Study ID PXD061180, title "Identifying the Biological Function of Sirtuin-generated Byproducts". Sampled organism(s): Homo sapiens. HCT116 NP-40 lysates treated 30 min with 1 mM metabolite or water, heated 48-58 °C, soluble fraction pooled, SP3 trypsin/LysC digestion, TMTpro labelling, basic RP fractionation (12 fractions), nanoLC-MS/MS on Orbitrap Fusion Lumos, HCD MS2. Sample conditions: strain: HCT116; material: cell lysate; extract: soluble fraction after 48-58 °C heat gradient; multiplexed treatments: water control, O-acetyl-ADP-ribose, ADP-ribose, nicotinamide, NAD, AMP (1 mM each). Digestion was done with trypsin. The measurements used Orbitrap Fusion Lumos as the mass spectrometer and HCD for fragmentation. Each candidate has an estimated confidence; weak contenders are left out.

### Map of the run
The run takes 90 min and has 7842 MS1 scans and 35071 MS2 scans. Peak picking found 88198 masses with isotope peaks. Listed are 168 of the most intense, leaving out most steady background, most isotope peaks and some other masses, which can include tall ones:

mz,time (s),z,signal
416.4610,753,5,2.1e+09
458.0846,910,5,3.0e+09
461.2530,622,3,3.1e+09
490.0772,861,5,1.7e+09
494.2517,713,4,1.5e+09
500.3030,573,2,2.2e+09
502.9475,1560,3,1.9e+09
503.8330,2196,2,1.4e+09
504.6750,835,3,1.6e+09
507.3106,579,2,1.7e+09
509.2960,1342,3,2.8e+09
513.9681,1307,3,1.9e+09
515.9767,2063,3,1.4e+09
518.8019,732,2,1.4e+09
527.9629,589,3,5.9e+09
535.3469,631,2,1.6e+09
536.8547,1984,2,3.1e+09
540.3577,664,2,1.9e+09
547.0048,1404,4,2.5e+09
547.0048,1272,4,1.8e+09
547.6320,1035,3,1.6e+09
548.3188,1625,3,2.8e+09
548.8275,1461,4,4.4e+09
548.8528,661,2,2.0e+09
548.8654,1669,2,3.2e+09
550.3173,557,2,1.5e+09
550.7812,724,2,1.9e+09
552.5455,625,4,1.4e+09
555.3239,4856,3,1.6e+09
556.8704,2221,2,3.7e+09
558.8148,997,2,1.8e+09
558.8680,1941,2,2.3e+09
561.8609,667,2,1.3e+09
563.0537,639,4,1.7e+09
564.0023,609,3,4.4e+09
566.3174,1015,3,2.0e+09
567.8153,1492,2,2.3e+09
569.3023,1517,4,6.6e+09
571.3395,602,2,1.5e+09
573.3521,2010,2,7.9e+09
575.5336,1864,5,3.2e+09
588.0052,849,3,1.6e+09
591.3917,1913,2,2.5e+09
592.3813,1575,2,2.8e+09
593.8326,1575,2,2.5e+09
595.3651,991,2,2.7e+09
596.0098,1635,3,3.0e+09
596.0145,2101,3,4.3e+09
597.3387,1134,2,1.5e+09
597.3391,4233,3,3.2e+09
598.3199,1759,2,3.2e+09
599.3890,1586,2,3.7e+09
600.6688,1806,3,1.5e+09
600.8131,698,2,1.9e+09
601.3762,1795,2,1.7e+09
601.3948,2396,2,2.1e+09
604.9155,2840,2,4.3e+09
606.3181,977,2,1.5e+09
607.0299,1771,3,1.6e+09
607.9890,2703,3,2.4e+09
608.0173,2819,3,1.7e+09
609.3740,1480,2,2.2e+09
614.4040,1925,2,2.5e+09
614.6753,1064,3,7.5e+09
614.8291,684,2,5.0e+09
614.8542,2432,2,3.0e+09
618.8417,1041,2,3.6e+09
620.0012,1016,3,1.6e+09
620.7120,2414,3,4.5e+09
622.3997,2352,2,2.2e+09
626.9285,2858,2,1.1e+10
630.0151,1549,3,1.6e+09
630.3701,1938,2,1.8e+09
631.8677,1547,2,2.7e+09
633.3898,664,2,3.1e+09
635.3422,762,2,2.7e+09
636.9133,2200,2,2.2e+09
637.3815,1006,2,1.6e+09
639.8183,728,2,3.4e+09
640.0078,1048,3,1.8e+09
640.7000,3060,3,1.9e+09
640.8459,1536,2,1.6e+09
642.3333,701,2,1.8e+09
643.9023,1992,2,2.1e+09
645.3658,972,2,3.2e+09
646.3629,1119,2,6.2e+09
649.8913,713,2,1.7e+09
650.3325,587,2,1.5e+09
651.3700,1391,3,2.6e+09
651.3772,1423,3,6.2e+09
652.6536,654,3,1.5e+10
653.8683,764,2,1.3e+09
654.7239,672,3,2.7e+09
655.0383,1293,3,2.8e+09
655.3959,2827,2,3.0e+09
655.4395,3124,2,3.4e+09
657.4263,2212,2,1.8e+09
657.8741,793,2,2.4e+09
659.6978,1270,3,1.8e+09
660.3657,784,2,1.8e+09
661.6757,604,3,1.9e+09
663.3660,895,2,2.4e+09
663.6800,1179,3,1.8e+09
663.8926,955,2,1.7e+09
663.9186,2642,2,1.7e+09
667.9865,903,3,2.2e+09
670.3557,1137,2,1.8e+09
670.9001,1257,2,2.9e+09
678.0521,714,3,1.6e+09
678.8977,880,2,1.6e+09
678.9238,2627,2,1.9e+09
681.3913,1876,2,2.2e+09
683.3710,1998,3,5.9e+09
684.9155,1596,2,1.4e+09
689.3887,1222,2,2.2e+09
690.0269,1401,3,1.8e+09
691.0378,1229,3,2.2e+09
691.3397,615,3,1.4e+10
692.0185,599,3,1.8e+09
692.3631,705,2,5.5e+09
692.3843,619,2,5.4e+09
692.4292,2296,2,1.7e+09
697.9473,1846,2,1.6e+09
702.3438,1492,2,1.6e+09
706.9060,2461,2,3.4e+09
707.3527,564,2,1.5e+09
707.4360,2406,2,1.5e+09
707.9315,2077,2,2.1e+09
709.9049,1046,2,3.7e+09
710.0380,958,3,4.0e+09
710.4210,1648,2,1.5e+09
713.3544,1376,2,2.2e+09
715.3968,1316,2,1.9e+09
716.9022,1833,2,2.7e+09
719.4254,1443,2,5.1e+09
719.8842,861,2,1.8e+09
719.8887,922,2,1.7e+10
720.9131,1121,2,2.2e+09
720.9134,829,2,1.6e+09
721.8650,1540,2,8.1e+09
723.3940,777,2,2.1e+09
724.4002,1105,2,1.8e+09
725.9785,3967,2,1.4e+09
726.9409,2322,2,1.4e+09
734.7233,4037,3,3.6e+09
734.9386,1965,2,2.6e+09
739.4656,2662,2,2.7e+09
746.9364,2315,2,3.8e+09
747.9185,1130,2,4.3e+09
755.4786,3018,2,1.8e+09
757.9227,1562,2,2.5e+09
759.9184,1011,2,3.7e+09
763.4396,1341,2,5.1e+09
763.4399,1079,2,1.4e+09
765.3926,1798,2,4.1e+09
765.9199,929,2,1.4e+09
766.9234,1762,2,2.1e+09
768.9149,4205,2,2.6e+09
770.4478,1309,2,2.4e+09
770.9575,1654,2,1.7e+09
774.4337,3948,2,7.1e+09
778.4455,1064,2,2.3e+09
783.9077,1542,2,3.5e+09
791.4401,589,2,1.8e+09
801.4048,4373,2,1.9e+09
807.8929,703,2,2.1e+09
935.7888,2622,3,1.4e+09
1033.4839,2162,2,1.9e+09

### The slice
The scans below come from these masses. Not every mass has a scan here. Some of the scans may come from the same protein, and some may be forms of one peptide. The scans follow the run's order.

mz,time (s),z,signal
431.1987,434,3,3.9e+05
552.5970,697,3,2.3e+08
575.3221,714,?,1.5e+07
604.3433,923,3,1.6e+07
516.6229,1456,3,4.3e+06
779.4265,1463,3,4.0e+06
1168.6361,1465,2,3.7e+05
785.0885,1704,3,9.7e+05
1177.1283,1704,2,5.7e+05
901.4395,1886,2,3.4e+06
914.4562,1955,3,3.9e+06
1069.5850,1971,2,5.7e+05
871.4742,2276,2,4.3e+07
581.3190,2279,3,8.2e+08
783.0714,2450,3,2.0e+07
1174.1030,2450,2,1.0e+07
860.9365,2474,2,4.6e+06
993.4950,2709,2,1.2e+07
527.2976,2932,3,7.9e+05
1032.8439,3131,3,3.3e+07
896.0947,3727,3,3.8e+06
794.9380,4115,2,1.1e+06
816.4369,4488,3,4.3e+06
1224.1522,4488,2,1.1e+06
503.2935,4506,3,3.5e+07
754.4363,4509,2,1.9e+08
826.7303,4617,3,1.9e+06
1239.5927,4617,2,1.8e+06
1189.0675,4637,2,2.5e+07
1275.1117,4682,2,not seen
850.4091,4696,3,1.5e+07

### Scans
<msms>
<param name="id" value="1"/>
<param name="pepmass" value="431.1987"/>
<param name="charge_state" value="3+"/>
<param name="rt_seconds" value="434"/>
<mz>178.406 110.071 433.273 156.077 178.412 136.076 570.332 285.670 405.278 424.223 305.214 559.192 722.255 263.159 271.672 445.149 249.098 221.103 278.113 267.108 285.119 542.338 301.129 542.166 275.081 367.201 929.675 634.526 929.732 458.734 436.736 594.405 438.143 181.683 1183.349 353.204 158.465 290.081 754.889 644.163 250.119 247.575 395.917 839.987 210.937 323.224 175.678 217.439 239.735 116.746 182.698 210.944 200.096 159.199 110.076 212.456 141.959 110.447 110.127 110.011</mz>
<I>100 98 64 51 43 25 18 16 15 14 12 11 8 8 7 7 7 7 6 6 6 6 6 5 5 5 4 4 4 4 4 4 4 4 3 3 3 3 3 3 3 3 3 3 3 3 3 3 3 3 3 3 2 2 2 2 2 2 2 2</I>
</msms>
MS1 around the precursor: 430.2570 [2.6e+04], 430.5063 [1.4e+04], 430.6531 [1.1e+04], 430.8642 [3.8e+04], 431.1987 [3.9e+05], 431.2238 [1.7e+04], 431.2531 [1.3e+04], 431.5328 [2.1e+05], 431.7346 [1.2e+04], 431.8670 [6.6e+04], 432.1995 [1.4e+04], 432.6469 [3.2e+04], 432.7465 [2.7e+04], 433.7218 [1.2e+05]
What each peak is: 156.08: y1, 285.12: y2, 445.15: y3, 559.19: y4, 722.26: y5, 433.27: b1, 570.33: b2, 285.67: b2++, 367.20: b3++, 424.22: b4++, 267.11: y2-H2O, 542.17: y4-NH3, 405.28: a1, 542.34: a2, 250.12: int YN-CO, 275.08: int NC(+57.02), 278.11: int YN, 290.08: int C(+57.02)E, 301.13: int HY, 438.14: int YNC(+57.02), 110.07: H immonium, 136.08: Y immonium, 305.21: whole tag
Assignment: (+304.21)-QHYNC(+57.02)EH
Chance of being right: 0.99
Source protein: Serpin H1 (SERPINH1, P50454)

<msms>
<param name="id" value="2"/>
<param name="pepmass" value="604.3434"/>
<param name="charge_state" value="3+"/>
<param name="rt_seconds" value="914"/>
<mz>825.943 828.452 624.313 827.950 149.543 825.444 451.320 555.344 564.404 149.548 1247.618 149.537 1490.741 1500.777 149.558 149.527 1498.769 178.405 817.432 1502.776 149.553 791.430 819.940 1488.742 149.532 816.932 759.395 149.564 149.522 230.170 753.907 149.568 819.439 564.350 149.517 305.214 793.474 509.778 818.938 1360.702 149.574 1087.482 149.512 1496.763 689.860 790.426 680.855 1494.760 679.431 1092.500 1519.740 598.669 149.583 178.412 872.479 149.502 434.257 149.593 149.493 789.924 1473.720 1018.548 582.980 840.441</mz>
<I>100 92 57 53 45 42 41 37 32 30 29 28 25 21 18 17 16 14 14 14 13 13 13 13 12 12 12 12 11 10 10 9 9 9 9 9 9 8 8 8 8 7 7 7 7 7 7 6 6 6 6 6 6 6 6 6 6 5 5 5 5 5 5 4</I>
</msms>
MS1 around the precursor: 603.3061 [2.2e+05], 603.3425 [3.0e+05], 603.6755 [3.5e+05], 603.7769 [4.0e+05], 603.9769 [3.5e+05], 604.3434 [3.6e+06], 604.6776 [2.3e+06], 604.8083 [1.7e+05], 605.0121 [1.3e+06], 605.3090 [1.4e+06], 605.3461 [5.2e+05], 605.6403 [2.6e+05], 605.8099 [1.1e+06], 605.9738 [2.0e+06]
What each peak is: 451.32: y1, 564.40: y2, 679.43: y3, 793.47: y4, 434.26: b1, 1018.55: b6, 509.78: b6++, 1247.62: b8, 624.31: b8++, 1360.70: b9, 680.86: b9++, 759.40: b4-NH3, 872.48: b5-NH3, 598.67: parent-NH3+++, 305.21: whole tag
Assignment: (+304.21)-EREGLENDLK(+304.21)
Chance of being right: 0.99
Source protein: Programmed cell death 6-interacting protein (PDCD6IP, Q8WUM4)

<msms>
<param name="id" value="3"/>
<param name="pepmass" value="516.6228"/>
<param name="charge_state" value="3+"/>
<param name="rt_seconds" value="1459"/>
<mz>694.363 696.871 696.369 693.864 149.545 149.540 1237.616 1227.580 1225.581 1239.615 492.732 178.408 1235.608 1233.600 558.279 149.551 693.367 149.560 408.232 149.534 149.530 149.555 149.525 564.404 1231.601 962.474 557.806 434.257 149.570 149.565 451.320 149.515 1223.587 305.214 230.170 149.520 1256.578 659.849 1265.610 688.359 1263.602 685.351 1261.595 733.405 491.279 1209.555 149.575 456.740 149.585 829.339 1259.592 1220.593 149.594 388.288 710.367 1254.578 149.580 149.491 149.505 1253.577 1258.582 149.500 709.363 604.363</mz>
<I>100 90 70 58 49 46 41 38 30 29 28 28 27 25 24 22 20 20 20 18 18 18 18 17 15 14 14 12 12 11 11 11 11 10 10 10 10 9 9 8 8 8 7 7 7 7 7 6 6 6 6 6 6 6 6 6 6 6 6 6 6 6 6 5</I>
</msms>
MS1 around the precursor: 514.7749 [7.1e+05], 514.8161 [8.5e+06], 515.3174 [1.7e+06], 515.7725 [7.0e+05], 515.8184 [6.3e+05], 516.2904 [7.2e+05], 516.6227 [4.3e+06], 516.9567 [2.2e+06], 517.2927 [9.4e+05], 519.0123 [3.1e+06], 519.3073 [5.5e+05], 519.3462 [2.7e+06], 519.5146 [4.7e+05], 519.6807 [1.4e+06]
What each peak is: 451.32: y1, 564.40: y2, 408.23: y4++, 557.81: y7++, 434.26: b1, 491.28: b2, 604.36: b3, 733.41: b4, 305.21: whole tag
Assignment: (+304.21)-EGLENDLK(+304.21) with a sodium ion in place of a proton (+21.982 Da); the site is not settled
Chance of being right: 0.40
Alternative assignments: none of these [0.60]
Source protein: Programmed cell death 6-interacting protein (PDCD6IP, Q8WUM4), if the peptide is right

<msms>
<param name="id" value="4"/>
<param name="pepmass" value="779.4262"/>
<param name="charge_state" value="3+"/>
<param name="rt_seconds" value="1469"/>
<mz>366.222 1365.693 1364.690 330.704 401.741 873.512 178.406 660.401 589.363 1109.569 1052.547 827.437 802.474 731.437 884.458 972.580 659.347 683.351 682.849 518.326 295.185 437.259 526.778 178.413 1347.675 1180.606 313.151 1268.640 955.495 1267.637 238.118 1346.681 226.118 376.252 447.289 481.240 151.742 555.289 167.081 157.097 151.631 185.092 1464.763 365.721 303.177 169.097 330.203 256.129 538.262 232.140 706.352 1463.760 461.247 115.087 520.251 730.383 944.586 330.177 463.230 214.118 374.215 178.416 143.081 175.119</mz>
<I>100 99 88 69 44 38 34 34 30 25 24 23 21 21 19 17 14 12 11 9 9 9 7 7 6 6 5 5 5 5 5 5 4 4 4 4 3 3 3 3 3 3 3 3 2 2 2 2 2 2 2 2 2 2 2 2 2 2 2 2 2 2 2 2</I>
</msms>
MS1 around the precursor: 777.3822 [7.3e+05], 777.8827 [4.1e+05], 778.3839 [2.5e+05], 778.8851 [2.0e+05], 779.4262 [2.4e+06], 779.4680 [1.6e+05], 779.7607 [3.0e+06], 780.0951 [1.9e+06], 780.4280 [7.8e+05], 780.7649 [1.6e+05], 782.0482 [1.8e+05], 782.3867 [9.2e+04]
What each peak is: 175.12: y1, 232.14: y2, 303.18: y3, 374.22: y4, 461.25: y5, 659.35: y7, 330.18: y7++, 730.38: y8, 827.44: y9, 884.46: y10, 955.50: y11, 1052.55: y12, 526.78: y12++, 1109.57: y13, 555.29: y13++, 1180.61: y14, 1267.64: y15, 1364.69: y16, 682.85: y16++, 1463.76: y17, 376.25: b1, 447.29: b2, 518.33: b3, 589.36: b4, 660.40: b5, 731.44: b6, 802.47: b7, 873.51: b8, 972.58: b9, 1346.68: y16-H2O, 1347.68: y16-NH3, 944.59: a9, 115.09: int AA-CO, 143.08: int AA, 157.10: int PS-CO, 167.08: int PS-H2O, 169.10: int PA, 185.09: int PS, 214.12: int AAA, 226.12: int AGP, 238.12: int PSA-H2O, 256.13: int PSA, 313.15: int PSAG, 481.24: int PSAGPA, 683.35: y16++ M+1, 1268.64: y15 M+1, 1365.69: y16 M+1, 1464.76: y17 M+1
Assignment: (+304.21)-AAAAAAAAVPSAGPAGPAPTSAAGR
Chance of being right: 0.99
Source protein: Insulin receptor substrate 2 (IRS2, Q9Y4H2)

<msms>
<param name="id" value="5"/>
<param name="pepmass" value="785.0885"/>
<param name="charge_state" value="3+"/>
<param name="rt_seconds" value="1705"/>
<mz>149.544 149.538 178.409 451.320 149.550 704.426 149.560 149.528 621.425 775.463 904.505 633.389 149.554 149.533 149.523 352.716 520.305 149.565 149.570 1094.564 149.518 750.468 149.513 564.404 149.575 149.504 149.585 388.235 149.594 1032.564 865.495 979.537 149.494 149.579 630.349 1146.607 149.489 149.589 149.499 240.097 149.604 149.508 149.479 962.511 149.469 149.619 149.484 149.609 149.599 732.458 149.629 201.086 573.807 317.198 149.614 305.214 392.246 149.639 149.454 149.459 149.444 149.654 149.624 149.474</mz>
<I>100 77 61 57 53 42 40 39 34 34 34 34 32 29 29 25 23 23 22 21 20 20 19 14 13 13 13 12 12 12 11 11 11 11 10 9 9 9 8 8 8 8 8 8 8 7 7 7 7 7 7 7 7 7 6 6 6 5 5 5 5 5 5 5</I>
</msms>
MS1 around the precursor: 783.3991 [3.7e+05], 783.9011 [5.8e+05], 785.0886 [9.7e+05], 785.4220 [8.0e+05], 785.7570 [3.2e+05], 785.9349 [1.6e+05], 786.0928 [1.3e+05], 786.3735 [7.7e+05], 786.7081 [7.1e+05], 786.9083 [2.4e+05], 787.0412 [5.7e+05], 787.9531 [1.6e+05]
What each peak is: 451.32: y1, 564.40: y2, 621.43: y3, 750.47: y4, 865.50: y5, 979.54: y6, 1094.56: y7, 392.25: b1, 520.31: b2, 633.39: b3, 704.43: b4, 775.46: b5, 904.51: b6, 1032.56: b7, 1146.61: b8, 732.46: y4-H2O, 962.51: y6-NH3, 305.21: whole tag
Assignment: (+304.21)-SQIAAEQNLDNDEGLK(+304.21)
Chance of being right: 0.99
Source protein: Programmed cell death 6-interacting protein (PDCD6IP, Q8WUM4)

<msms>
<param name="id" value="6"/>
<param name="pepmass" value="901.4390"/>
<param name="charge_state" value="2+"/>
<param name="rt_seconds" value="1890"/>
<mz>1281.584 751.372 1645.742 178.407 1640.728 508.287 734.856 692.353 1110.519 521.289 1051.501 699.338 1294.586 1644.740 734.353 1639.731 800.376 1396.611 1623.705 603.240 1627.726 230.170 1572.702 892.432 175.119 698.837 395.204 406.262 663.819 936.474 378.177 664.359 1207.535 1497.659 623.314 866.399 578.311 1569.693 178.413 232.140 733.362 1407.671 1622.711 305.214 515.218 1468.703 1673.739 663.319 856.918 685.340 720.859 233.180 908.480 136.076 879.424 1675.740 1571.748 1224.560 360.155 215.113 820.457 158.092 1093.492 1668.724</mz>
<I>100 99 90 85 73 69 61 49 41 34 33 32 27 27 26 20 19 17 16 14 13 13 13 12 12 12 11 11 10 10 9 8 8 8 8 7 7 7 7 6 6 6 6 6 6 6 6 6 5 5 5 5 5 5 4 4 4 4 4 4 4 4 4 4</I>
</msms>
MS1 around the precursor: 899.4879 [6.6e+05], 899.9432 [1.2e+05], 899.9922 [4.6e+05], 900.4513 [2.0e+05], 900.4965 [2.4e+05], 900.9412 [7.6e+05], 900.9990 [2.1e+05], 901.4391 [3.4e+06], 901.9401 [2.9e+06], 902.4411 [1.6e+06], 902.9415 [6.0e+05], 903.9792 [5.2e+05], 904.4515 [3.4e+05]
What each peak is: 175.12: y1, 232.14: y2, 395.20: y3, 508.29: y4, 623.31: y5, 751.37: y6, 866.40: y7, 1110.52: y9, 1224.56: y10, 1281.58: y11, 1396.61: y12, 406.26: b1, 521.29: b2, 578.31: b3, 692.35: b4, 936.47: b6, 1051.50: b7, 1294.59: b9, 1407.67: b10, 158.09: y1-NH3, 215.11: y2-NH3, 378.18: y3-NH3, 733.36: y6-H2O, 734.35: y6-NH3, 1093.49: y9-NH3, 1207.54: y10-NH3, 664.36: a4, 908.48: a6, 892.43: parent-H2O++, 360.16: int PFD, 603.24: int PFDQD, 136.08: Y immonium, 305.21: whole tag
Assignment: (+304.21)-TDGNPFDQDIYGR
Chance of being right: 0.99
Source protein: Serpin H1 (SERPINH1, P50454)

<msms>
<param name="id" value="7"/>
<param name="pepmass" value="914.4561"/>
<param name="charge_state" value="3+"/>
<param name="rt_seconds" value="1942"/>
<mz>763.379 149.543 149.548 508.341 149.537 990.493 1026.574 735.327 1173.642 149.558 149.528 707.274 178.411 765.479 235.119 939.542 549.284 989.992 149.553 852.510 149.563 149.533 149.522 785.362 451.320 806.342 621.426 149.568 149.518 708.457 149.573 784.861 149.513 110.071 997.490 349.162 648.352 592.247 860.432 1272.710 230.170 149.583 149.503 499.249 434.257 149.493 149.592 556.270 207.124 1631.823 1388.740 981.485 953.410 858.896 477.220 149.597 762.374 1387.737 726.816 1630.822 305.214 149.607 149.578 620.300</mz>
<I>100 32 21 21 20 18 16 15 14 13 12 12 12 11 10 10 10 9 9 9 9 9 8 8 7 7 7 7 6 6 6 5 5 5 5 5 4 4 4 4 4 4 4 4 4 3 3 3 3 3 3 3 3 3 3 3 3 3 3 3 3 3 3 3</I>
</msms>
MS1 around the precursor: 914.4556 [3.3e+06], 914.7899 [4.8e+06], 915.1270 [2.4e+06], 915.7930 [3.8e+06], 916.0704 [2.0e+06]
What each peak is: 451.32: y1, 508.34: y2, 621.43: y3, 708.46: y4, 765.48: y5, 852.51: y6, 939.54: y7, 1026.57: y8, 1173.64: y9, 1272.71: y10, 1387.74: y11, 1630.82: y14, 989.99: y17++, 434.26: b1, 549.28: b2, 648.35: b3, 763.38: b4, 860.43: b5, 997.49: b6, 499.25: b6++, 556.27: b7++, 620.30: b9++, 735.33: b11++, 784.86: b12++, 981.49: y17-NH3++, 726.82: b11-NH3++, 207.12: int PH-CO, 235.12: int PH, 349.16: int PHN, 477.22: int PHNGA, 592.25: int PHNGAD, 110.07: H immonium, 305.21: whole tag, 785.36: b12++ M+1, 990.49: y17++ M+1, 1388.74: y11 M+1, 1631.82: y14 M+1
Assignment: (+304.21)-EDVDPHNGADDVFSSSGSLGK(+304.21)
Chance of being right: 0.99
Source protein: MRG/MORF4L-binding protein (MRGBP, Q9NV56)

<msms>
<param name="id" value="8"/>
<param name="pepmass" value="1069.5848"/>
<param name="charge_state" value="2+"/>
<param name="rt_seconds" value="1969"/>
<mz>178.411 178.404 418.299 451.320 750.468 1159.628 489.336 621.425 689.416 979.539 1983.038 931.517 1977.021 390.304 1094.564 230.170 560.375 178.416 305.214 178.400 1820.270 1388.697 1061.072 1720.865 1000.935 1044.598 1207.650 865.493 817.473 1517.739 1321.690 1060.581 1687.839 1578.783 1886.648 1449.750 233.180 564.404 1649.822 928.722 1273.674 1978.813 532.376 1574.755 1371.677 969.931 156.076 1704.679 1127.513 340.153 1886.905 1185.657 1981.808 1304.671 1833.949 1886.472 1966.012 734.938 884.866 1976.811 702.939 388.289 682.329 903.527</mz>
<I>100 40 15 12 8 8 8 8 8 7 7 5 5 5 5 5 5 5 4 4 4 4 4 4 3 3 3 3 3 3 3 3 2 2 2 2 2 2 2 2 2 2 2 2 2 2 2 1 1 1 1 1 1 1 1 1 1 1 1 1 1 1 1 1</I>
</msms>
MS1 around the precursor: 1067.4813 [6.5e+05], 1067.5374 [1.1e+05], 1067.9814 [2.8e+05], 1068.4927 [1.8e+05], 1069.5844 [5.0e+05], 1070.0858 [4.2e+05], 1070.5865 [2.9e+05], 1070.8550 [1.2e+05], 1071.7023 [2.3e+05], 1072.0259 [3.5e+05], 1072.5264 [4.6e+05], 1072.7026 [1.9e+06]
Compared with scan 5, the neutral mass is about 215.09 Da lighter. Recurring here: scan 5's y1, y2, y3, y4, y5, y6 and y7. Moved by the same mass: that scan's b3 to 418.30 (b1 here), b4 to 489.34 (b2 here), b5 to 560.38 (b3 here), b6 to 689.42 (b4 here), b7 to 817.47 (b5 here).
What each peak is: 451.32: y1, 564.40: y2, 621.43: y3, 750.47: y4, 865.49: y5, 979.54: y6, 1094.56: y7, 1207.65: y8, 1321.69: y9, 1449.75: y10, 1578.78: y11, 1649.82: y12, 1720.87: y13, 418.30: b1, 489.34: b2, 560.38: b3, 689.42: b4, 817.47: b5, 931.52: b6, 1044.60: b7, 1159.63: b8, 1273.67: b9, 1388.70: b10, 1517.74: b11, 1574.76: b12, 1687.84: b13, 1304.67: y9-NH3, 1371.68: b10-NH3, 390.30: a1, 532.38: a3, 903.53: a6, 1060.58: parent-H2O++, 1061.07: parent-NH3++, 305.21: whole tag
Assignment: (+304.21)-IAAEQNLDNDEGLK(+304.21)
Chance of being right: 0.99
Source protein: Programmed cell death 6-interacting protein (PDCD6IP, Q8WUM4)

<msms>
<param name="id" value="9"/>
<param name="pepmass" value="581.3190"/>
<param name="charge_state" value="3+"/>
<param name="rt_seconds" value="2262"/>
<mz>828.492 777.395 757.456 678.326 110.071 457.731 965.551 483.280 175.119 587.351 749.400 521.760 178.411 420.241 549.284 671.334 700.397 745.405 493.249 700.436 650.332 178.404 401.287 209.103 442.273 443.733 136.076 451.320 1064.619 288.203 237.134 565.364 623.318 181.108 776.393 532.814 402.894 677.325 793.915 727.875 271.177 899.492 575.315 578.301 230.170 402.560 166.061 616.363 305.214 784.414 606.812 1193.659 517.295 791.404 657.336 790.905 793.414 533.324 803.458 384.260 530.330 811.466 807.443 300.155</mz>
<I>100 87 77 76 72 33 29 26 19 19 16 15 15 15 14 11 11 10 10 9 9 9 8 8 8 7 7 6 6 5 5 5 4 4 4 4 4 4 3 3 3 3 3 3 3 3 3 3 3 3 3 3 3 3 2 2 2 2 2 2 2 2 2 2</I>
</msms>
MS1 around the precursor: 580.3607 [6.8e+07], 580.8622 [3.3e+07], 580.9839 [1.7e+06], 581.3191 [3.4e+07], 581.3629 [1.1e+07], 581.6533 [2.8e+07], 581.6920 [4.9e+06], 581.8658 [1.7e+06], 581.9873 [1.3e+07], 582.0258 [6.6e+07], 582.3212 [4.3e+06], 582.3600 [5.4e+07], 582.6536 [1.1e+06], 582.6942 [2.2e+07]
What each peak is: 175.12: y1, 288.20: y2, 401.29: y3, 530.33: y4, 587.35: y5, 700.44: y6, 757.46: y7, 828.49: y8, 965.55: y9, 483.28: y9++, 1064.62: y10, 532.81: y10++, 1193.66: y11, 420.24: b1, 549.28: b2, 678.33: b3, 777.40: b4, 457.73: b5++, 493.25: b6++, 521.76: b7++, 578.30: b8++, 606.81: b9++, 671.33: b10++, 727.88: b11++, 784.41: b12++, 271.18: y2-NH3, 384.26: y3-NH3, 811.47: y8-NH3, 650.33: a3, 749.40: a4, 575.32: parent-H2O+++, 181.11: int HA-CO, 209.10: int HA, 237.13: int VH, 300.16: int LGE, 110.07: H immonium, 305.21: whole tag
Assignment: (+304.21)-DEEVHAGLGELLR
Chance of being right: 0.99
Source protein: Serpin H1 (SERPINH1, P50454)

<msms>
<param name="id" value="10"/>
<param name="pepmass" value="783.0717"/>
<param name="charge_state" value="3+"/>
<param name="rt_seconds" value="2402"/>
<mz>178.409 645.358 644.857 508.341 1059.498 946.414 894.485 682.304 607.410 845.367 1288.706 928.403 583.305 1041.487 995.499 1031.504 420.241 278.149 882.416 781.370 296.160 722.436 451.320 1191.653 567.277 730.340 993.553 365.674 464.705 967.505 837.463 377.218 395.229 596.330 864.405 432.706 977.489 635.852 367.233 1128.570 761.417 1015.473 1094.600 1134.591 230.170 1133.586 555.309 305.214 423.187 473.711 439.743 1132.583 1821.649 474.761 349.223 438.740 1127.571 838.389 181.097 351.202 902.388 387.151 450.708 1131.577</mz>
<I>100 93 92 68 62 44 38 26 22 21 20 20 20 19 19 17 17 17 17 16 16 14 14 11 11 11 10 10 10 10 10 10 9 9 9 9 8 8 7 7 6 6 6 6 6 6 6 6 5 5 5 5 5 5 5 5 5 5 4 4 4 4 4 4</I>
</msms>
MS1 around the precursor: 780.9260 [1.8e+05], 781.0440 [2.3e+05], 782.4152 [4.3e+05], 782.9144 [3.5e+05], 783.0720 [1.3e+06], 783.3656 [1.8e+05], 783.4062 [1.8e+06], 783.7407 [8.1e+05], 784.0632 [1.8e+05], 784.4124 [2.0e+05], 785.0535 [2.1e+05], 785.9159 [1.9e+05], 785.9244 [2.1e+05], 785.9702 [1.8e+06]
What each peak is: 451.32: y1, 508.34: y2, 607.41: y3, 722.44: y4, 837.46: y5, 894.49: y6, 993.55: y7, 1094.60: y8, 1191.65: y9, 596.33: y9++, 1288.71: y10, 644.86: y10++, 420.24: b1, 583.31: b2, 730.34: b3, 845.37: b4, 946.41: b5, 1059.50: b6, 438.74: y6-H2O++, 635.85: y10-H2O++, 781.37: b4-CH4SO, 882.42: b5-CH4SO, 928.40: b5-H2O, 995.50: b6-CH4SO, 1041.49: b6-H2O, 555.31: a2, 1031.50: a6, 278.15: int PPT-H2O, 296.16: int PPT, 387.15: int VGDD, 395.23: int PPTV, 567.28: int PPTVGD, 305.21: whole tag, 645.36: y10++ M+1
Assignment: (+304.21)-DYM(+15.99)DTLPPTVGDDVGK(+304.21)
Chance of being right: 0.99
Source protein: Cleavage and polyadenylation specificity factor subunit 6 (CPSF6, Q16630)

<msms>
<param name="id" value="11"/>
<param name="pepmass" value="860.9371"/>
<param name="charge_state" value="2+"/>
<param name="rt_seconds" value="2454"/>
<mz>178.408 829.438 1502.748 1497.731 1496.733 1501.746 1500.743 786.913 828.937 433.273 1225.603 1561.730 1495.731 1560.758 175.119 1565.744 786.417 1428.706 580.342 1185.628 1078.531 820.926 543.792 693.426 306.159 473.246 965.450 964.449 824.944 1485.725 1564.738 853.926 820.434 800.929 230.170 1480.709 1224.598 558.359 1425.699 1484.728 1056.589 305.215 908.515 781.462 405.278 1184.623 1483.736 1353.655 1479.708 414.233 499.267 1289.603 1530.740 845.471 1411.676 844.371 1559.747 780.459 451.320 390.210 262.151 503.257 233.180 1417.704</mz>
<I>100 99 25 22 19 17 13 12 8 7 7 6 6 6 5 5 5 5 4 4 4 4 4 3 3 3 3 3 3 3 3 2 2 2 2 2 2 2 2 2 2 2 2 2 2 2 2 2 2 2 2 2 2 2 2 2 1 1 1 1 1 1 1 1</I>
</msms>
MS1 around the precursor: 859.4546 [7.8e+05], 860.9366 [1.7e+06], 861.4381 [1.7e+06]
What each peak is: 175.12: y1, 262.15: y2, 390.21: y3, 433.27: b1, 580.34: b2, 693.43: b3, 780.46: b4, 908.52: b5, 1184.62: b7, 473.25: y4-CH4SO, 964.45: y8-CH4SO, 1224.60: y10-CH4SO, 405.28: a1, 828.94: parent-CH4SO++, 305.22: whole tag, 965.45: y8-CH4SO M+1
Assignment: (+304.21)-QFLSQFEM(+15.99)QSR
Chance of being right: 0.90
Source protein: Cleavage and polyadenylation specificity factor subunit 6 (CPSF6, Q16630)

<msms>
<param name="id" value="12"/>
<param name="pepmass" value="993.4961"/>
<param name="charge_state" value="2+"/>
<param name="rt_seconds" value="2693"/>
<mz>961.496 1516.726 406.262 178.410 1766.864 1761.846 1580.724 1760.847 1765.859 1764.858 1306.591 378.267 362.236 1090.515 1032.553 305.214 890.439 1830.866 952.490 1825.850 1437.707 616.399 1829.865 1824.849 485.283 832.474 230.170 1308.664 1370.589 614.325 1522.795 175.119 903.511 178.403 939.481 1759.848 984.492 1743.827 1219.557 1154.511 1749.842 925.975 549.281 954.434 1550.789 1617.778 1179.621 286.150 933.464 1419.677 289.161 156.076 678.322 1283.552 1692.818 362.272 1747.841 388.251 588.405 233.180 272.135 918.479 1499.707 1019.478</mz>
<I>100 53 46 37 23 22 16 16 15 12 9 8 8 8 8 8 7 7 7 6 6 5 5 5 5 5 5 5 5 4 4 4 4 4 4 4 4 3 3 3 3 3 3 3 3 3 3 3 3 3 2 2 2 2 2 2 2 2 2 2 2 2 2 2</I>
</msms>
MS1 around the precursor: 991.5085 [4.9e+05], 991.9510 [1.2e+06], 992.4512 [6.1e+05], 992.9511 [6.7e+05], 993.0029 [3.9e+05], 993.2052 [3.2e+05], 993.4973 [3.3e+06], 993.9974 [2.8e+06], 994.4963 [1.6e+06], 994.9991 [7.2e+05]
What each peak is: 175.12: y1, 289.16: y2, 549.28: y4, 678.32: y5, 954.43: y7, 1154.51: y9, 1283.55: y10, 1370.59: y11, 1580.72: y13, 406.26: b1, 616.40: b3, 832.47: b5, 903.51: b6, 1032.55: b7, 1179.62: b8, 1308.66: b9, 1437.71: b10, 1550.79: b11, 272.14: y2-NH3, 485.28: y4-CH4SO, 614.33: y5-CH4SO, 890.44: y7-CH4SO, 1019.48: y8-CH4SO, 1090.52: y9-CH4SO, 1219.56: y10-CH4SO, 1306.59: y11-CH4SO, 1419.68: y12-CH4SO, 1516.73: y13-CH4SO, 378.27: a1, 588.41: a3, 1522.80: a11, 961.50: parent-CH4SO++, 984.49: parent-H2O++, 305.21: whole tag
Assignment: (+304.21)-TPLSEAEFEEIM(+15.99)NR
Chance of being right: 0.99
Source protein: Cleavage and polyadenylation specificity factor subunit 6 (CPSF6, Q16630)

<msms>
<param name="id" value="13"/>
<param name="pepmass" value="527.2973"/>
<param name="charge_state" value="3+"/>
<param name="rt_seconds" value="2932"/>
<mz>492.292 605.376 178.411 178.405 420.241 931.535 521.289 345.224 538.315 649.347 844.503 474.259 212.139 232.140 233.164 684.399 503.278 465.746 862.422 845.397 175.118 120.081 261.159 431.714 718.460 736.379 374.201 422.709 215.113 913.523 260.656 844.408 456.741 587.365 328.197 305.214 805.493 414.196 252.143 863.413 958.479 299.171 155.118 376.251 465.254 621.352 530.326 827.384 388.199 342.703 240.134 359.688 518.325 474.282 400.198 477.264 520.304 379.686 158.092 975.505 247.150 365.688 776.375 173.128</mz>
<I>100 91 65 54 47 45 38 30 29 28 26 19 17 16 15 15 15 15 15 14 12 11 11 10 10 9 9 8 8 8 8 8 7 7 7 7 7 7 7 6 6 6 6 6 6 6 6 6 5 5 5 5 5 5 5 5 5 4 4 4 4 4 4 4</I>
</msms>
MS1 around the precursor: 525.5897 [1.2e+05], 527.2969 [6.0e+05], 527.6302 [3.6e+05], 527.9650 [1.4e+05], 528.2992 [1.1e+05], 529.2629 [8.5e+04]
What each peak is: none
Assignment: unidentified

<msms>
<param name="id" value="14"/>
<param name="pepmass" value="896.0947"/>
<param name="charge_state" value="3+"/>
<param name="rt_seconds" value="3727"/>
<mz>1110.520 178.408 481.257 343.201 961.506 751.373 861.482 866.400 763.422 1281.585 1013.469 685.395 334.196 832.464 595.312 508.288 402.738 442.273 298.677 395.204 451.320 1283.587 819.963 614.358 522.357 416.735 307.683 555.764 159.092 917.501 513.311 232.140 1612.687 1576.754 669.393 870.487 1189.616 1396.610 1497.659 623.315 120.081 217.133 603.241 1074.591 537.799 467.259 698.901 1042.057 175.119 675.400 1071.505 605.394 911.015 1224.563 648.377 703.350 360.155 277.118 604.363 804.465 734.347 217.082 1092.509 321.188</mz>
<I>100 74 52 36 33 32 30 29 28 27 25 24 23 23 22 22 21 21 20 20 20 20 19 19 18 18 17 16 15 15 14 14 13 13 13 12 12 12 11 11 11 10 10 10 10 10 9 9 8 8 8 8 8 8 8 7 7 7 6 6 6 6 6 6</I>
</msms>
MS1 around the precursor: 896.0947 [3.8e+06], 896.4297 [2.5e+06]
Against scan 6, the neutral mass is about 884.40 Da heavier. Recurring here: scan 6's y4, y5, y6, y7, y9, y10, y11 and y12. Shifted by that mass: scan 6's b4 to 1576.75 (b12 here).
What each peak is: 175.12: y1, 232.14: y2, 395.20: y3, 508.29: y4, 623.32: y5, 751.37: y6, 866.40: y7, 1013.47: y8, 1110.52: y9, 555.76: y9++, 1224.56: y10, 1281.59: y11, 1396.61: y12, 1497.66: y13, 1612.69: y14, 442.27: b1, 513.31: b2, 614.36: b3, 307.68: b3++, 685.40: b4, 343.20: b4++, 832.46: b5, 416.74: b5++, 961.51: b6, 481.26: b6++, 1074.59: b7, 537.80: b7++, 1189.62: b8, 595.31: b8++, 703.35: b10++, 1576.75: b12, 734.35: y6-NH3, 1092.51: y9-H2O, 298.68: b3-H2O++, 334.20: b4-H2O++, 804.47: a5, 217.08: int DT, 277.12: int FE, 360.16: int PFD, 603.24: int PFDQD, 120.08: F immonium
Assignment: (+304.21)-HATAFELDTDGNPFDQDIYGR
Chance of being right: 0.99
Source protein: Serpin H1 (SERPINH1, P50454)

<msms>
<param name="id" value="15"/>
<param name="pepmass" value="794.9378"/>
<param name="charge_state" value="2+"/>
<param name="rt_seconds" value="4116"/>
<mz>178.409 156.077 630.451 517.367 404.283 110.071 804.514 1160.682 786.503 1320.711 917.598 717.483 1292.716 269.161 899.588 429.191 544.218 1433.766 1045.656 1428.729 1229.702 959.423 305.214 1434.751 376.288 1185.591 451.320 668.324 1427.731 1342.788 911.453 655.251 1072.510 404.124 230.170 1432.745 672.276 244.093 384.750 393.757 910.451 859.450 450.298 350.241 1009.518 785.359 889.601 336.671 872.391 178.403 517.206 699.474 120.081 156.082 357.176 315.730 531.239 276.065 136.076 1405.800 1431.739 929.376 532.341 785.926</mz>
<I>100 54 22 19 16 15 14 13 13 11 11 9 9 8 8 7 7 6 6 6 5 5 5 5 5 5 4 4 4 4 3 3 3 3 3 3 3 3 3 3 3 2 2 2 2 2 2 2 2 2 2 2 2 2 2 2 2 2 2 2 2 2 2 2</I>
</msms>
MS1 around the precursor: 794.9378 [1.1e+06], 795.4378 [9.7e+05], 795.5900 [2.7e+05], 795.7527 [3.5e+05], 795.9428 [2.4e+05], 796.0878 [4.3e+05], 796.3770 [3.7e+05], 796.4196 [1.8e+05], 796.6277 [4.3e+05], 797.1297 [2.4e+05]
What each peak is: 156.08: y1, 269.16: y2, 429.19: y3, 544.22: y4, 672.28: y5, 785.36: y6, 872.39: y7, 959.42: y8, 1072.51: y9, 1185.59: y10, 404.28: b1, 517.37: b2, 630.45: b3, 717.48: b4, 804.51: b5, 917.60: b6, 1045.66: b7, 1160.68: b8, 1320.71: b9, 655.25: y5-NH3, 699.47: b4-H2O, 786.50: b5-H2O, 899.59: b6-H2O, 376.29: a1, 889.60: a6, 1292.72: a9, 785.93: parent-H2O++, 244.09: int QD, 276.07: int DC(+57.02), 357.18: int LQD, 404.12: int QDC(+57.02), 517.21: int LQDC(+57.02), 110.07: H immonium, 305.21: whole tag
Assignment: (+304.21)-VLISSLQDC(+57.02)LH
Chance of being right: 0.99
Source protein: Cleavage and polyadenylation specificity factor subunit 6 (CPSF6, Q16630)

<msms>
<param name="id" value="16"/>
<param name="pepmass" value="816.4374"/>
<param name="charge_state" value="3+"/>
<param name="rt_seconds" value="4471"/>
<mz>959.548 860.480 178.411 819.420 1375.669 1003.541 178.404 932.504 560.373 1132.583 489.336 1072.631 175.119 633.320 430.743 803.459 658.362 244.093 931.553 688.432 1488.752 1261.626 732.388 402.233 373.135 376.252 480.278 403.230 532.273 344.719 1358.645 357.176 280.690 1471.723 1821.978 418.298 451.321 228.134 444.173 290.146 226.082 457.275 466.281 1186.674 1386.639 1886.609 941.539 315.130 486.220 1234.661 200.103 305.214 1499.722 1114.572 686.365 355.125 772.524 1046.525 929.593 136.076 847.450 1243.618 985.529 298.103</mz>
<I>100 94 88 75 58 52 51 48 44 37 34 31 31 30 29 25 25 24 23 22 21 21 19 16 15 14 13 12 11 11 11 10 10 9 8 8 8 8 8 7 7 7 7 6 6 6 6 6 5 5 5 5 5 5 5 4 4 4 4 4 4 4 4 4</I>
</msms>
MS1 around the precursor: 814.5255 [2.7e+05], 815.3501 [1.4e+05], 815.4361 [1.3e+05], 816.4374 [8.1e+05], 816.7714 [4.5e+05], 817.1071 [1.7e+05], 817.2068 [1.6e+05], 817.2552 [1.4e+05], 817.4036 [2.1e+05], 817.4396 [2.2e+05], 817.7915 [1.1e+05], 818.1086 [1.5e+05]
What each peak is: 175.12: y1, 290.15: y2, 403.23: y3, 532.27: y4, 633.32: y5, 732.39: y6, 819.42: y7, 932.50: y8, 1003.54: y9, 1132.58: y10, 1261.63: y11, 1375.67: y12, 1488.75: y13, 376.25: b1, 489.34: b2, 560.37: b3, 688.43: b4, 803.46: b5, 860.48: b6, 959.55: b7, 1072.63: b8, 1186.67: b9, 985.53: y9-H2O, 1114.57: y10-H2O, 1243.62: y11-H2O, 1358.65: y12-NH3, 1471.72: y13-NH3, 941.54: b7-H2O, 931.55: a7, 200.10: int AQ, 228.13: int IN, 244.09: int QD, 315.13: int AQD, 355.13: int NEE-H2O, 357.18: int INE, 373.14: int NEE, 444.17: int NEEA, 486.22: int INEE, 305.21: whole tag
Assignment: (+304.21)-ALAQDGVINEEALSVTELDR
Chance of being right: 0.99
Source protein: Programmed cell death 6-interacting protein (PDCD6IP, Q8WUM4)

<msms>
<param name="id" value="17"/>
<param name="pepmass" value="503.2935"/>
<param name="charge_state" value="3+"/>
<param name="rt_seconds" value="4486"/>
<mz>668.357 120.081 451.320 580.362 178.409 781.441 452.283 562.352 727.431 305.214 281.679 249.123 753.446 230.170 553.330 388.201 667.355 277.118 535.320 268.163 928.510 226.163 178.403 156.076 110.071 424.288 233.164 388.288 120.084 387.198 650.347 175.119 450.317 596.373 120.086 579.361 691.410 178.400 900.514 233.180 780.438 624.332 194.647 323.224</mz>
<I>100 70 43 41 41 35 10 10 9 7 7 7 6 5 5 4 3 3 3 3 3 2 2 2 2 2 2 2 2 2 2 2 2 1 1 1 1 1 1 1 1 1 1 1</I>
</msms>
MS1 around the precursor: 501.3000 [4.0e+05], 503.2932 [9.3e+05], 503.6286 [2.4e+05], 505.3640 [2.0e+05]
What each peak is: 451.32: y1, 226.16: y1++, 580.36: y2, 727.43: y3, 452.28: b1, 553.33: b2, 668.36: b3, 781.44: b4, 928.51: b5, 562.35: y2-H2O, 281.68: y2-H2O++, 535.32: b2-H2O, 650.35: b3-H2O, 424.29: a1, 753.45: a4, 900.51: a5, 249.12: int FE-CO, 277.12: int FE, 120.08: F immonium, 305.21: whole tag
Assignment: (+304.21)-FTDLFEK(+304.21)
Chance of being right: 0.99
Source protein: Programmed cell death 6-interacting protein (PDCD6IP, Q8WUM4) (or a close relative)

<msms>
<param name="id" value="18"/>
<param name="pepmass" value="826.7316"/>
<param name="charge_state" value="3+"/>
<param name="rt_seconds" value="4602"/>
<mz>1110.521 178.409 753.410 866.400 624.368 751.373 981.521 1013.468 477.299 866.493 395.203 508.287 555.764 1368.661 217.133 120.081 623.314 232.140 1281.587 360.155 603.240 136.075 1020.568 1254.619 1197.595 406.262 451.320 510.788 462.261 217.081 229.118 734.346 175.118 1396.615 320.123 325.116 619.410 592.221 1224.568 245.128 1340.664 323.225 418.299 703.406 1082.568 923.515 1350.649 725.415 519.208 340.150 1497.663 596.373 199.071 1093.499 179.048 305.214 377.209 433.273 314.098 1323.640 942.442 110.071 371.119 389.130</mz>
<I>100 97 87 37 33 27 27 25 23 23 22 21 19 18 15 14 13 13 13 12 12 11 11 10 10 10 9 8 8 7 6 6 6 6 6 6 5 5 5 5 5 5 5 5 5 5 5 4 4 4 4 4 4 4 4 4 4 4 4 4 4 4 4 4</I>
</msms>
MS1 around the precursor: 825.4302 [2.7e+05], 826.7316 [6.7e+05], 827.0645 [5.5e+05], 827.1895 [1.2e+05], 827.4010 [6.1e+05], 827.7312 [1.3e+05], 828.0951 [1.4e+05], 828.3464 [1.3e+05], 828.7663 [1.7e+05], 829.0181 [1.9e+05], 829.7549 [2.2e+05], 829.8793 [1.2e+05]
Compared with scan 14, the neutral mass is about 208.09 Da lighter. The peaks in common include that scan's y7, y8, y9, y9++, y10, y11, y12 and y13. Moved by the same mass: scan 14's b3 to 406.26 (b1 here), b4 to 477.30 (b2 here), b5 to 624.37 (b3 here), b6 to 753.41 (b4 here), b7 to 866.49 (b5 here).
What each peak is: 175.12: y1, 232.14: y2, 395.20: y3, 508.29: y4, 623.31: y5, 751.37: y6, 866.40: y7, 1013.47: y8, 1110.52: y9, 555.76: y9++, 1224.57: y10, 1281.59: y11, 1396.62: y12, 1497.66: y13, 406.26: b1, 477.30: b2, 624.37: b3, 753.41: b4, 866.49: b5, 981.52: b6, 1082.57: b7, 1197.60: b8, 1254.62: b9, 1368.66: b10, 734.35: y6-NH3, 1093.50: y9-NH3, 1350.65: b10-H2O, 596.37: a3, 725.42: a4, 1340.66: a10, 199.07: int DT-H2O, 217.08: int DT, 217.13: int PF-CO, 229.12: int LD, 245.13: int PF, 360.16: int PFD, 389.13: int DTDG, 603.24: int PFDQD, 120.08: F immonium, 136.08: Y immonium, 305.21: whole tag
Assignment: (+304.21)-TAFELDTDGNPFDQDIYGR
Chance of being right: 0.99
Source protein: Serpin H1 (SERPINH1, P50454)

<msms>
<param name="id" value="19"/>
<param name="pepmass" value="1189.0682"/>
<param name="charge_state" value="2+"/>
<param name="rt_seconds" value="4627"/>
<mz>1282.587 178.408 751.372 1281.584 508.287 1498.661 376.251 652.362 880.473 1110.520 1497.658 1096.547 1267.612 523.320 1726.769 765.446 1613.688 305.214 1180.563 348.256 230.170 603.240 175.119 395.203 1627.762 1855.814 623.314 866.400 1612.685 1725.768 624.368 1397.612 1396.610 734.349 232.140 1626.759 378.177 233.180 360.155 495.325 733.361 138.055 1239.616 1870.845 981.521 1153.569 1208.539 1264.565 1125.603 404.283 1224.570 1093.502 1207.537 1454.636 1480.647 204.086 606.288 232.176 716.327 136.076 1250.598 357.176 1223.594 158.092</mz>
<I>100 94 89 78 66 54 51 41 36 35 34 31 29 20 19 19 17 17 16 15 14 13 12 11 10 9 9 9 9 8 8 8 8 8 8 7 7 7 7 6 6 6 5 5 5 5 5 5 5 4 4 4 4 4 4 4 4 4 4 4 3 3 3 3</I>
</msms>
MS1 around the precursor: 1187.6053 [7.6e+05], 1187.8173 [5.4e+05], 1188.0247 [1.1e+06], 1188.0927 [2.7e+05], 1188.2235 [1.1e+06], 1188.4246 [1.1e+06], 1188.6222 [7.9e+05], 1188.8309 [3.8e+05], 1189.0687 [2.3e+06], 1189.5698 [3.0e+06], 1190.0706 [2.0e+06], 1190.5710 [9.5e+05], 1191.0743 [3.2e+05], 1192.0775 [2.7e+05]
Relative to scan 18, this peptide measures about 101.05 Da lighter. The peaks in common include scan 18's y5, y6, y7, y9, y10, y11, y12 and y13. Shifted by that mass: that scan's b2 to 376.25 (b1 here), b3 to 523.32 (b2 here), b4 to 652.36 (b3 here), b5 to 765.45 (b4 here), b6 to 880.47 (b5 here).
What each peak is: 175.12: y1, 232.14: y2, 395.20: y3, 508.29: y4, 623.31: y5, 751.37: y6, 866.40: y7, 1110.52: y9, 1224.57: y10, 1281.58: y11, 1396.61: y12, 1497.66: y13, 1612.69: y14, 1725.77: y15, 376.25: b1, 523.32: b2, 652.36: b3, 765.45: b4, 880.47: b5, 981.52: b6, 1096.55: b7, 1153.57: b8, 1267.61: b9, 1626.76: b12, 158.09: y1-NH3, 378.18: y3-NH3, 606.29: y5-NH3, 733.36: y6-H2O, 734.35: y6-NH3, 1093.50: y9-NH3, 1207.54: y10-NH3, 1264.57: y11-NH3, 348.26: a1, 495.33: a2, 624.37: a3, 1239.62: a9, 1180.56: parent-NH3++, 357.18: int QDI, 360.16: int PFD, 603.24: int PFDQD, 716.33: int PFDQDI, 136.08: Y immonium, 305.21: whole tag, 1208.54: y10-NH3 M+1, 1282.59: y11 M+1, 1397.61: y12 M+1, 1498.66: y13 M+1, 1613.69: y14 M+1, 1627.76: b12 M+1
Assignment: (+304.21)-AFELDTDGNPFDQDIYGR
Chance of being right: 0.99
Source protein: Serpin H1 (SERPINH1, P50454)

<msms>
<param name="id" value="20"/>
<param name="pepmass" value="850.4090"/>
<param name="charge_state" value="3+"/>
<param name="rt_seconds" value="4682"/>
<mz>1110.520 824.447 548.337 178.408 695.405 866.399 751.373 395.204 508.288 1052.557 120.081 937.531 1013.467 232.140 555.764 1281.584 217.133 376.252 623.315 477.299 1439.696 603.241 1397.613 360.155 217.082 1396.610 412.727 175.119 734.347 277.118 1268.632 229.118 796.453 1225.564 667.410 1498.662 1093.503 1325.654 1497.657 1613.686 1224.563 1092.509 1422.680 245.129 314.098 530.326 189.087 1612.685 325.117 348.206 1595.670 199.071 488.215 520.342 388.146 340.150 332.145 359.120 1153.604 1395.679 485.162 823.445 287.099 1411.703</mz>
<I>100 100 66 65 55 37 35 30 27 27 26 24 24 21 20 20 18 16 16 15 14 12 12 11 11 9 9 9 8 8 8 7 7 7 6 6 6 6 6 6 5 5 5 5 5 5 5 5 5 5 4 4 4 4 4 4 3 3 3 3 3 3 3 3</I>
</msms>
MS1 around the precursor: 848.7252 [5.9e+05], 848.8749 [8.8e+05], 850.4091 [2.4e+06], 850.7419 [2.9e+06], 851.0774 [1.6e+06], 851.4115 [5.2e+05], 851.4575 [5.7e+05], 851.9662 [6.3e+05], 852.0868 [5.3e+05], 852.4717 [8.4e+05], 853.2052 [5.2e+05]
Against scan 18, this peptide measures about 71.03 Da heavier. Shared peaks include scan 18's y7, y8, y9, y9++, y10, y11, y12 and y13. Shifted by that mass: scan 18's b1 to 477.30 (b2 here), b2 to 548.34 (b3 here), b3 to 695.41 (b4 here), b4 to 824.45 (b5 here), b5 to 937.53 (b6 here).
What each peak is: 175.12: y1, 232.14: y2, 395.20: y3, 508.29: y4, 623.32: y5, 751.37: y6, 866.40: y7, 1013.47: y8, 1110.52: y9, 555.76: y9++, 1224.56: y10, 1281.58: y11, 1396.61: y12, 1497.66: y13, 1612.69: y14, 376.25: b1, 477.30: b2, 548.34: b3, 695.41: b4, 824.45: b5, 937.53: b6, 1052.56: b7, 1153.60: b8, 1268.63: b9, 1325.65: b10, 1439.70: b11, 734.35: y6-NH3, 1092.51: y9-H2O, 1093.50: y9-NH3, 1595.67: y14-NH3, 530.33: b3-H2O, 1422.68: b11-NH3, 520.34: a3, 667.41: a4, 796.45: a5, 1411.70: a11, 189.09: int DT-CO, 199.07: int DT-H2O, 217.08: int DT, 217.13: int PF-CO, 229.12: int LD, 245.13: int PF, 277.12: int FE, 287.10: int DGN, 359.12: int DQD, 360.16: int PFD, 388.15: int TDGN, 488.22: int PFDQ, 603.24: int PFDQD, 120.08: F immonium, 1225.56: y10 M+1, 1397.61: y12 M+1, 1498.66: y13 M+1, 1613.69: y14 M+1
Assignment: (+304.21)-ATAFELDTDGNPFDQDIYGR
Chance of being right: 0.99
Source protein: Serpin H1 (SERPINH1, P50454)

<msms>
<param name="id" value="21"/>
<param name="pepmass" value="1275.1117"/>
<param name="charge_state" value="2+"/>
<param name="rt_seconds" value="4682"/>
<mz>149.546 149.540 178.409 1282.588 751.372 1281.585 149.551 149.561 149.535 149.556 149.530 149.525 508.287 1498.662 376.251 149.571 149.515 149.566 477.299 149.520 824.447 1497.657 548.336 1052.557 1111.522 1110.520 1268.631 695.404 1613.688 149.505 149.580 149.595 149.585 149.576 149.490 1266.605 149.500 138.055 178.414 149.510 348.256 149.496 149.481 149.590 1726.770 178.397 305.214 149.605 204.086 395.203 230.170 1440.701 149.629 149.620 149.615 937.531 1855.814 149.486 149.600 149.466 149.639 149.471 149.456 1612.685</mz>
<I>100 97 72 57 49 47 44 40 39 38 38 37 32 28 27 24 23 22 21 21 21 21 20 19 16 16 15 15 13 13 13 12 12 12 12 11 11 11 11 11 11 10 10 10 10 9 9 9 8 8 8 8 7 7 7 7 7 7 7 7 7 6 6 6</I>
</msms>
The same neutral mass as scan 20, at another charge and at about the same time. Recurring here: that scan's b9, y3, y4, y6, y9, y11, y13 and y14.
What each peak is: 395.20: y3, 508.29: y4, 751.37: y6, 1110.52: y9, 1281.59: y11, 1497.66: y13, 1612.69: y14, 376.25: b1, 477.30: b2, 548.34: b3, 695.40: b4, 824.45: b5, 937.53: b6, 1052.56: b7, 1268.63: b9, 348.26: a1, 1266.61: parent-NH3++, 305.21: whole tag, 1111.52: y9 M+1, 1282.59: y11 M+1, 1498.66: y13 M+1
Assignment: (+304.21)-ATAFELDTDGNPFDQDIYGR
Chance of being right: 0.99
Source protein: Serpin H1 (SERPINH1, P50454)

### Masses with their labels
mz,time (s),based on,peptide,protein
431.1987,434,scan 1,(+304.21)-QHYNC(+57.02)EH,SERPINH1
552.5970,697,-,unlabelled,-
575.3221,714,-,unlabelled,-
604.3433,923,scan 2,(+304.21)-EREGLENDLK(+304.21),PDCD6IP
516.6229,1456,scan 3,"(+304.21)-EGLENDLK(+304.21) plus a sodium ion in place of a proton (+21.982 Da), site not determined (only a guess)","PDCD6IP, if the peptide is right"
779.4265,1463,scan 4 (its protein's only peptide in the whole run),(+304.21)-AAAAAAAAVPSAGPAGPAPTSAAGR,IRS2 (rests on one peptide)
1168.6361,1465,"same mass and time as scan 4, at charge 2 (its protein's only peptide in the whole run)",(+304.21)-AAAAAAAAVPSAGPAGPAPTSAAGR,IRS2 (rests on one peptide)
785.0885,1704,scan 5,(+304.21)-SQIAAEQNLDNDEGLK(+304.21),PDCD6IP
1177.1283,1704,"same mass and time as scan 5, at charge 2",(+304.21)-SQIAAEQNLDNDEGLK(+304.21),PDCD6IP
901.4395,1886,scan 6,(+304.21)-TDGNPFDQDIYGR,SERPINH1
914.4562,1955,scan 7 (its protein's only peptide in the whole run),(+304.21)-EDVDPHNGADDVFSSSGSLGK(+304.21),MRGBP (rests on one peptide)
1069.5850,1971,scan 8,(+304.21)-IAAEQNLDNDEGLK(+304.21),PDCD6IP
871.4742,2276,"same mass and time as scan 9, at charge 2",(+304.21)-DEEVHAGLGELLR,SERPINH1
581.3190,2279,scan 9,(+304.21)-DEEVHAGLGELLR,SERPINH1
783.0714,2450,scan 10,(+304.21)-DYM(+15.99)DTLPPTVGDDVGK(+304.21),CPSF6
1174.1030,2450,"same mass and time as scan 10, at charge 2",(+304.21)-DYM(+15.99)DTLPPTVGDDVGK(+304.21),CPSF6
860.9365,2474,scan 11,(+304.21)-QFLSQFEM(+15.99)QSR,CPSF6
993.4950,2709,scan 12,(+304.21)-TPLSEAEFEEIM(+15.99)NR,CPSF6
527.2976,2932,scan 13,unlabelled,-
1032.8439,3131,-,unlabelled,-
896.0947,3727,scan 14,(+304.21)-HATAFELDTDGNPFDQDIYGR,SERPINH1
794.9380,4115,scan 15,(+304.21)-VLISSLQDC(+57.02)LH,CPSF6
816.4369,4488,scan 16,(+304.21)-ALAQDGVINEEALSVTELDR,PDCD6IP
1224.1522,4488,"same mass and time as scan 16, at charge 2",(+304.21)-ALAQDGVINEEALSVTELDR,PDCD6IP
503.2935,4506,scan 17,(+304.21)-FTDLFEK(+304.21),PDCD6IP (or a close relative)
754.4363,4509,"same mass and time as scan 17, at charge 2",(+304.21)-FTDLFEK(+304.21),PDCD6IP (or a close relative)
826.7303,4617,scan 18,(+304.21)-TAFELDTDGNPFDQDIYGR,SERPINH1
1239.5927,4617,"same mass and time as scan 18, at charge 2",(+304.21)-TAFELDTDGNPFDQDIYGR,SERPINH1
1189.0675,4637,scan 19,(+304.21)-AFELDTDGNPFDQDIYGR,SERPINH1
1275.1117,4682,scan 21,(+304.21)-ATAFELDTDGNPFDQDIYGR,SERPINH1
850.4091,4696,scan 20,(+304.21)-ATAFELDTDGNPFDQDIYGR,SERPINH1

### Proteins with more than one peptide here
- Scans 1, 6, 9, 14, 18, 19, 20 and 21: 7 peptides of Serpin H1 (SERPINH1, P50454). These scans cover residues 104-116, 152-158 and 353-373 of its 418 residues.
- Scans 2, 5, 8, 16 and 17: 5 peptides of Programmed cell death 6-interacting protein (PDCD6IP, Q8WUM4). These scans cover residues 132-147, 351-357, 565-574 and 587-606 of its 868 residues. 1 of the peptides could also come from a close relative. Scan 3 may belong here too.
- Scans 10, 11, 12 and 15: 4 peptides of Cleavage and polyadenylation specificity factor subunit 6 (CPSF6, Q16630). These scans cover residues 51-66, 162-172, 407-420 and 468-478 of its 551 residues.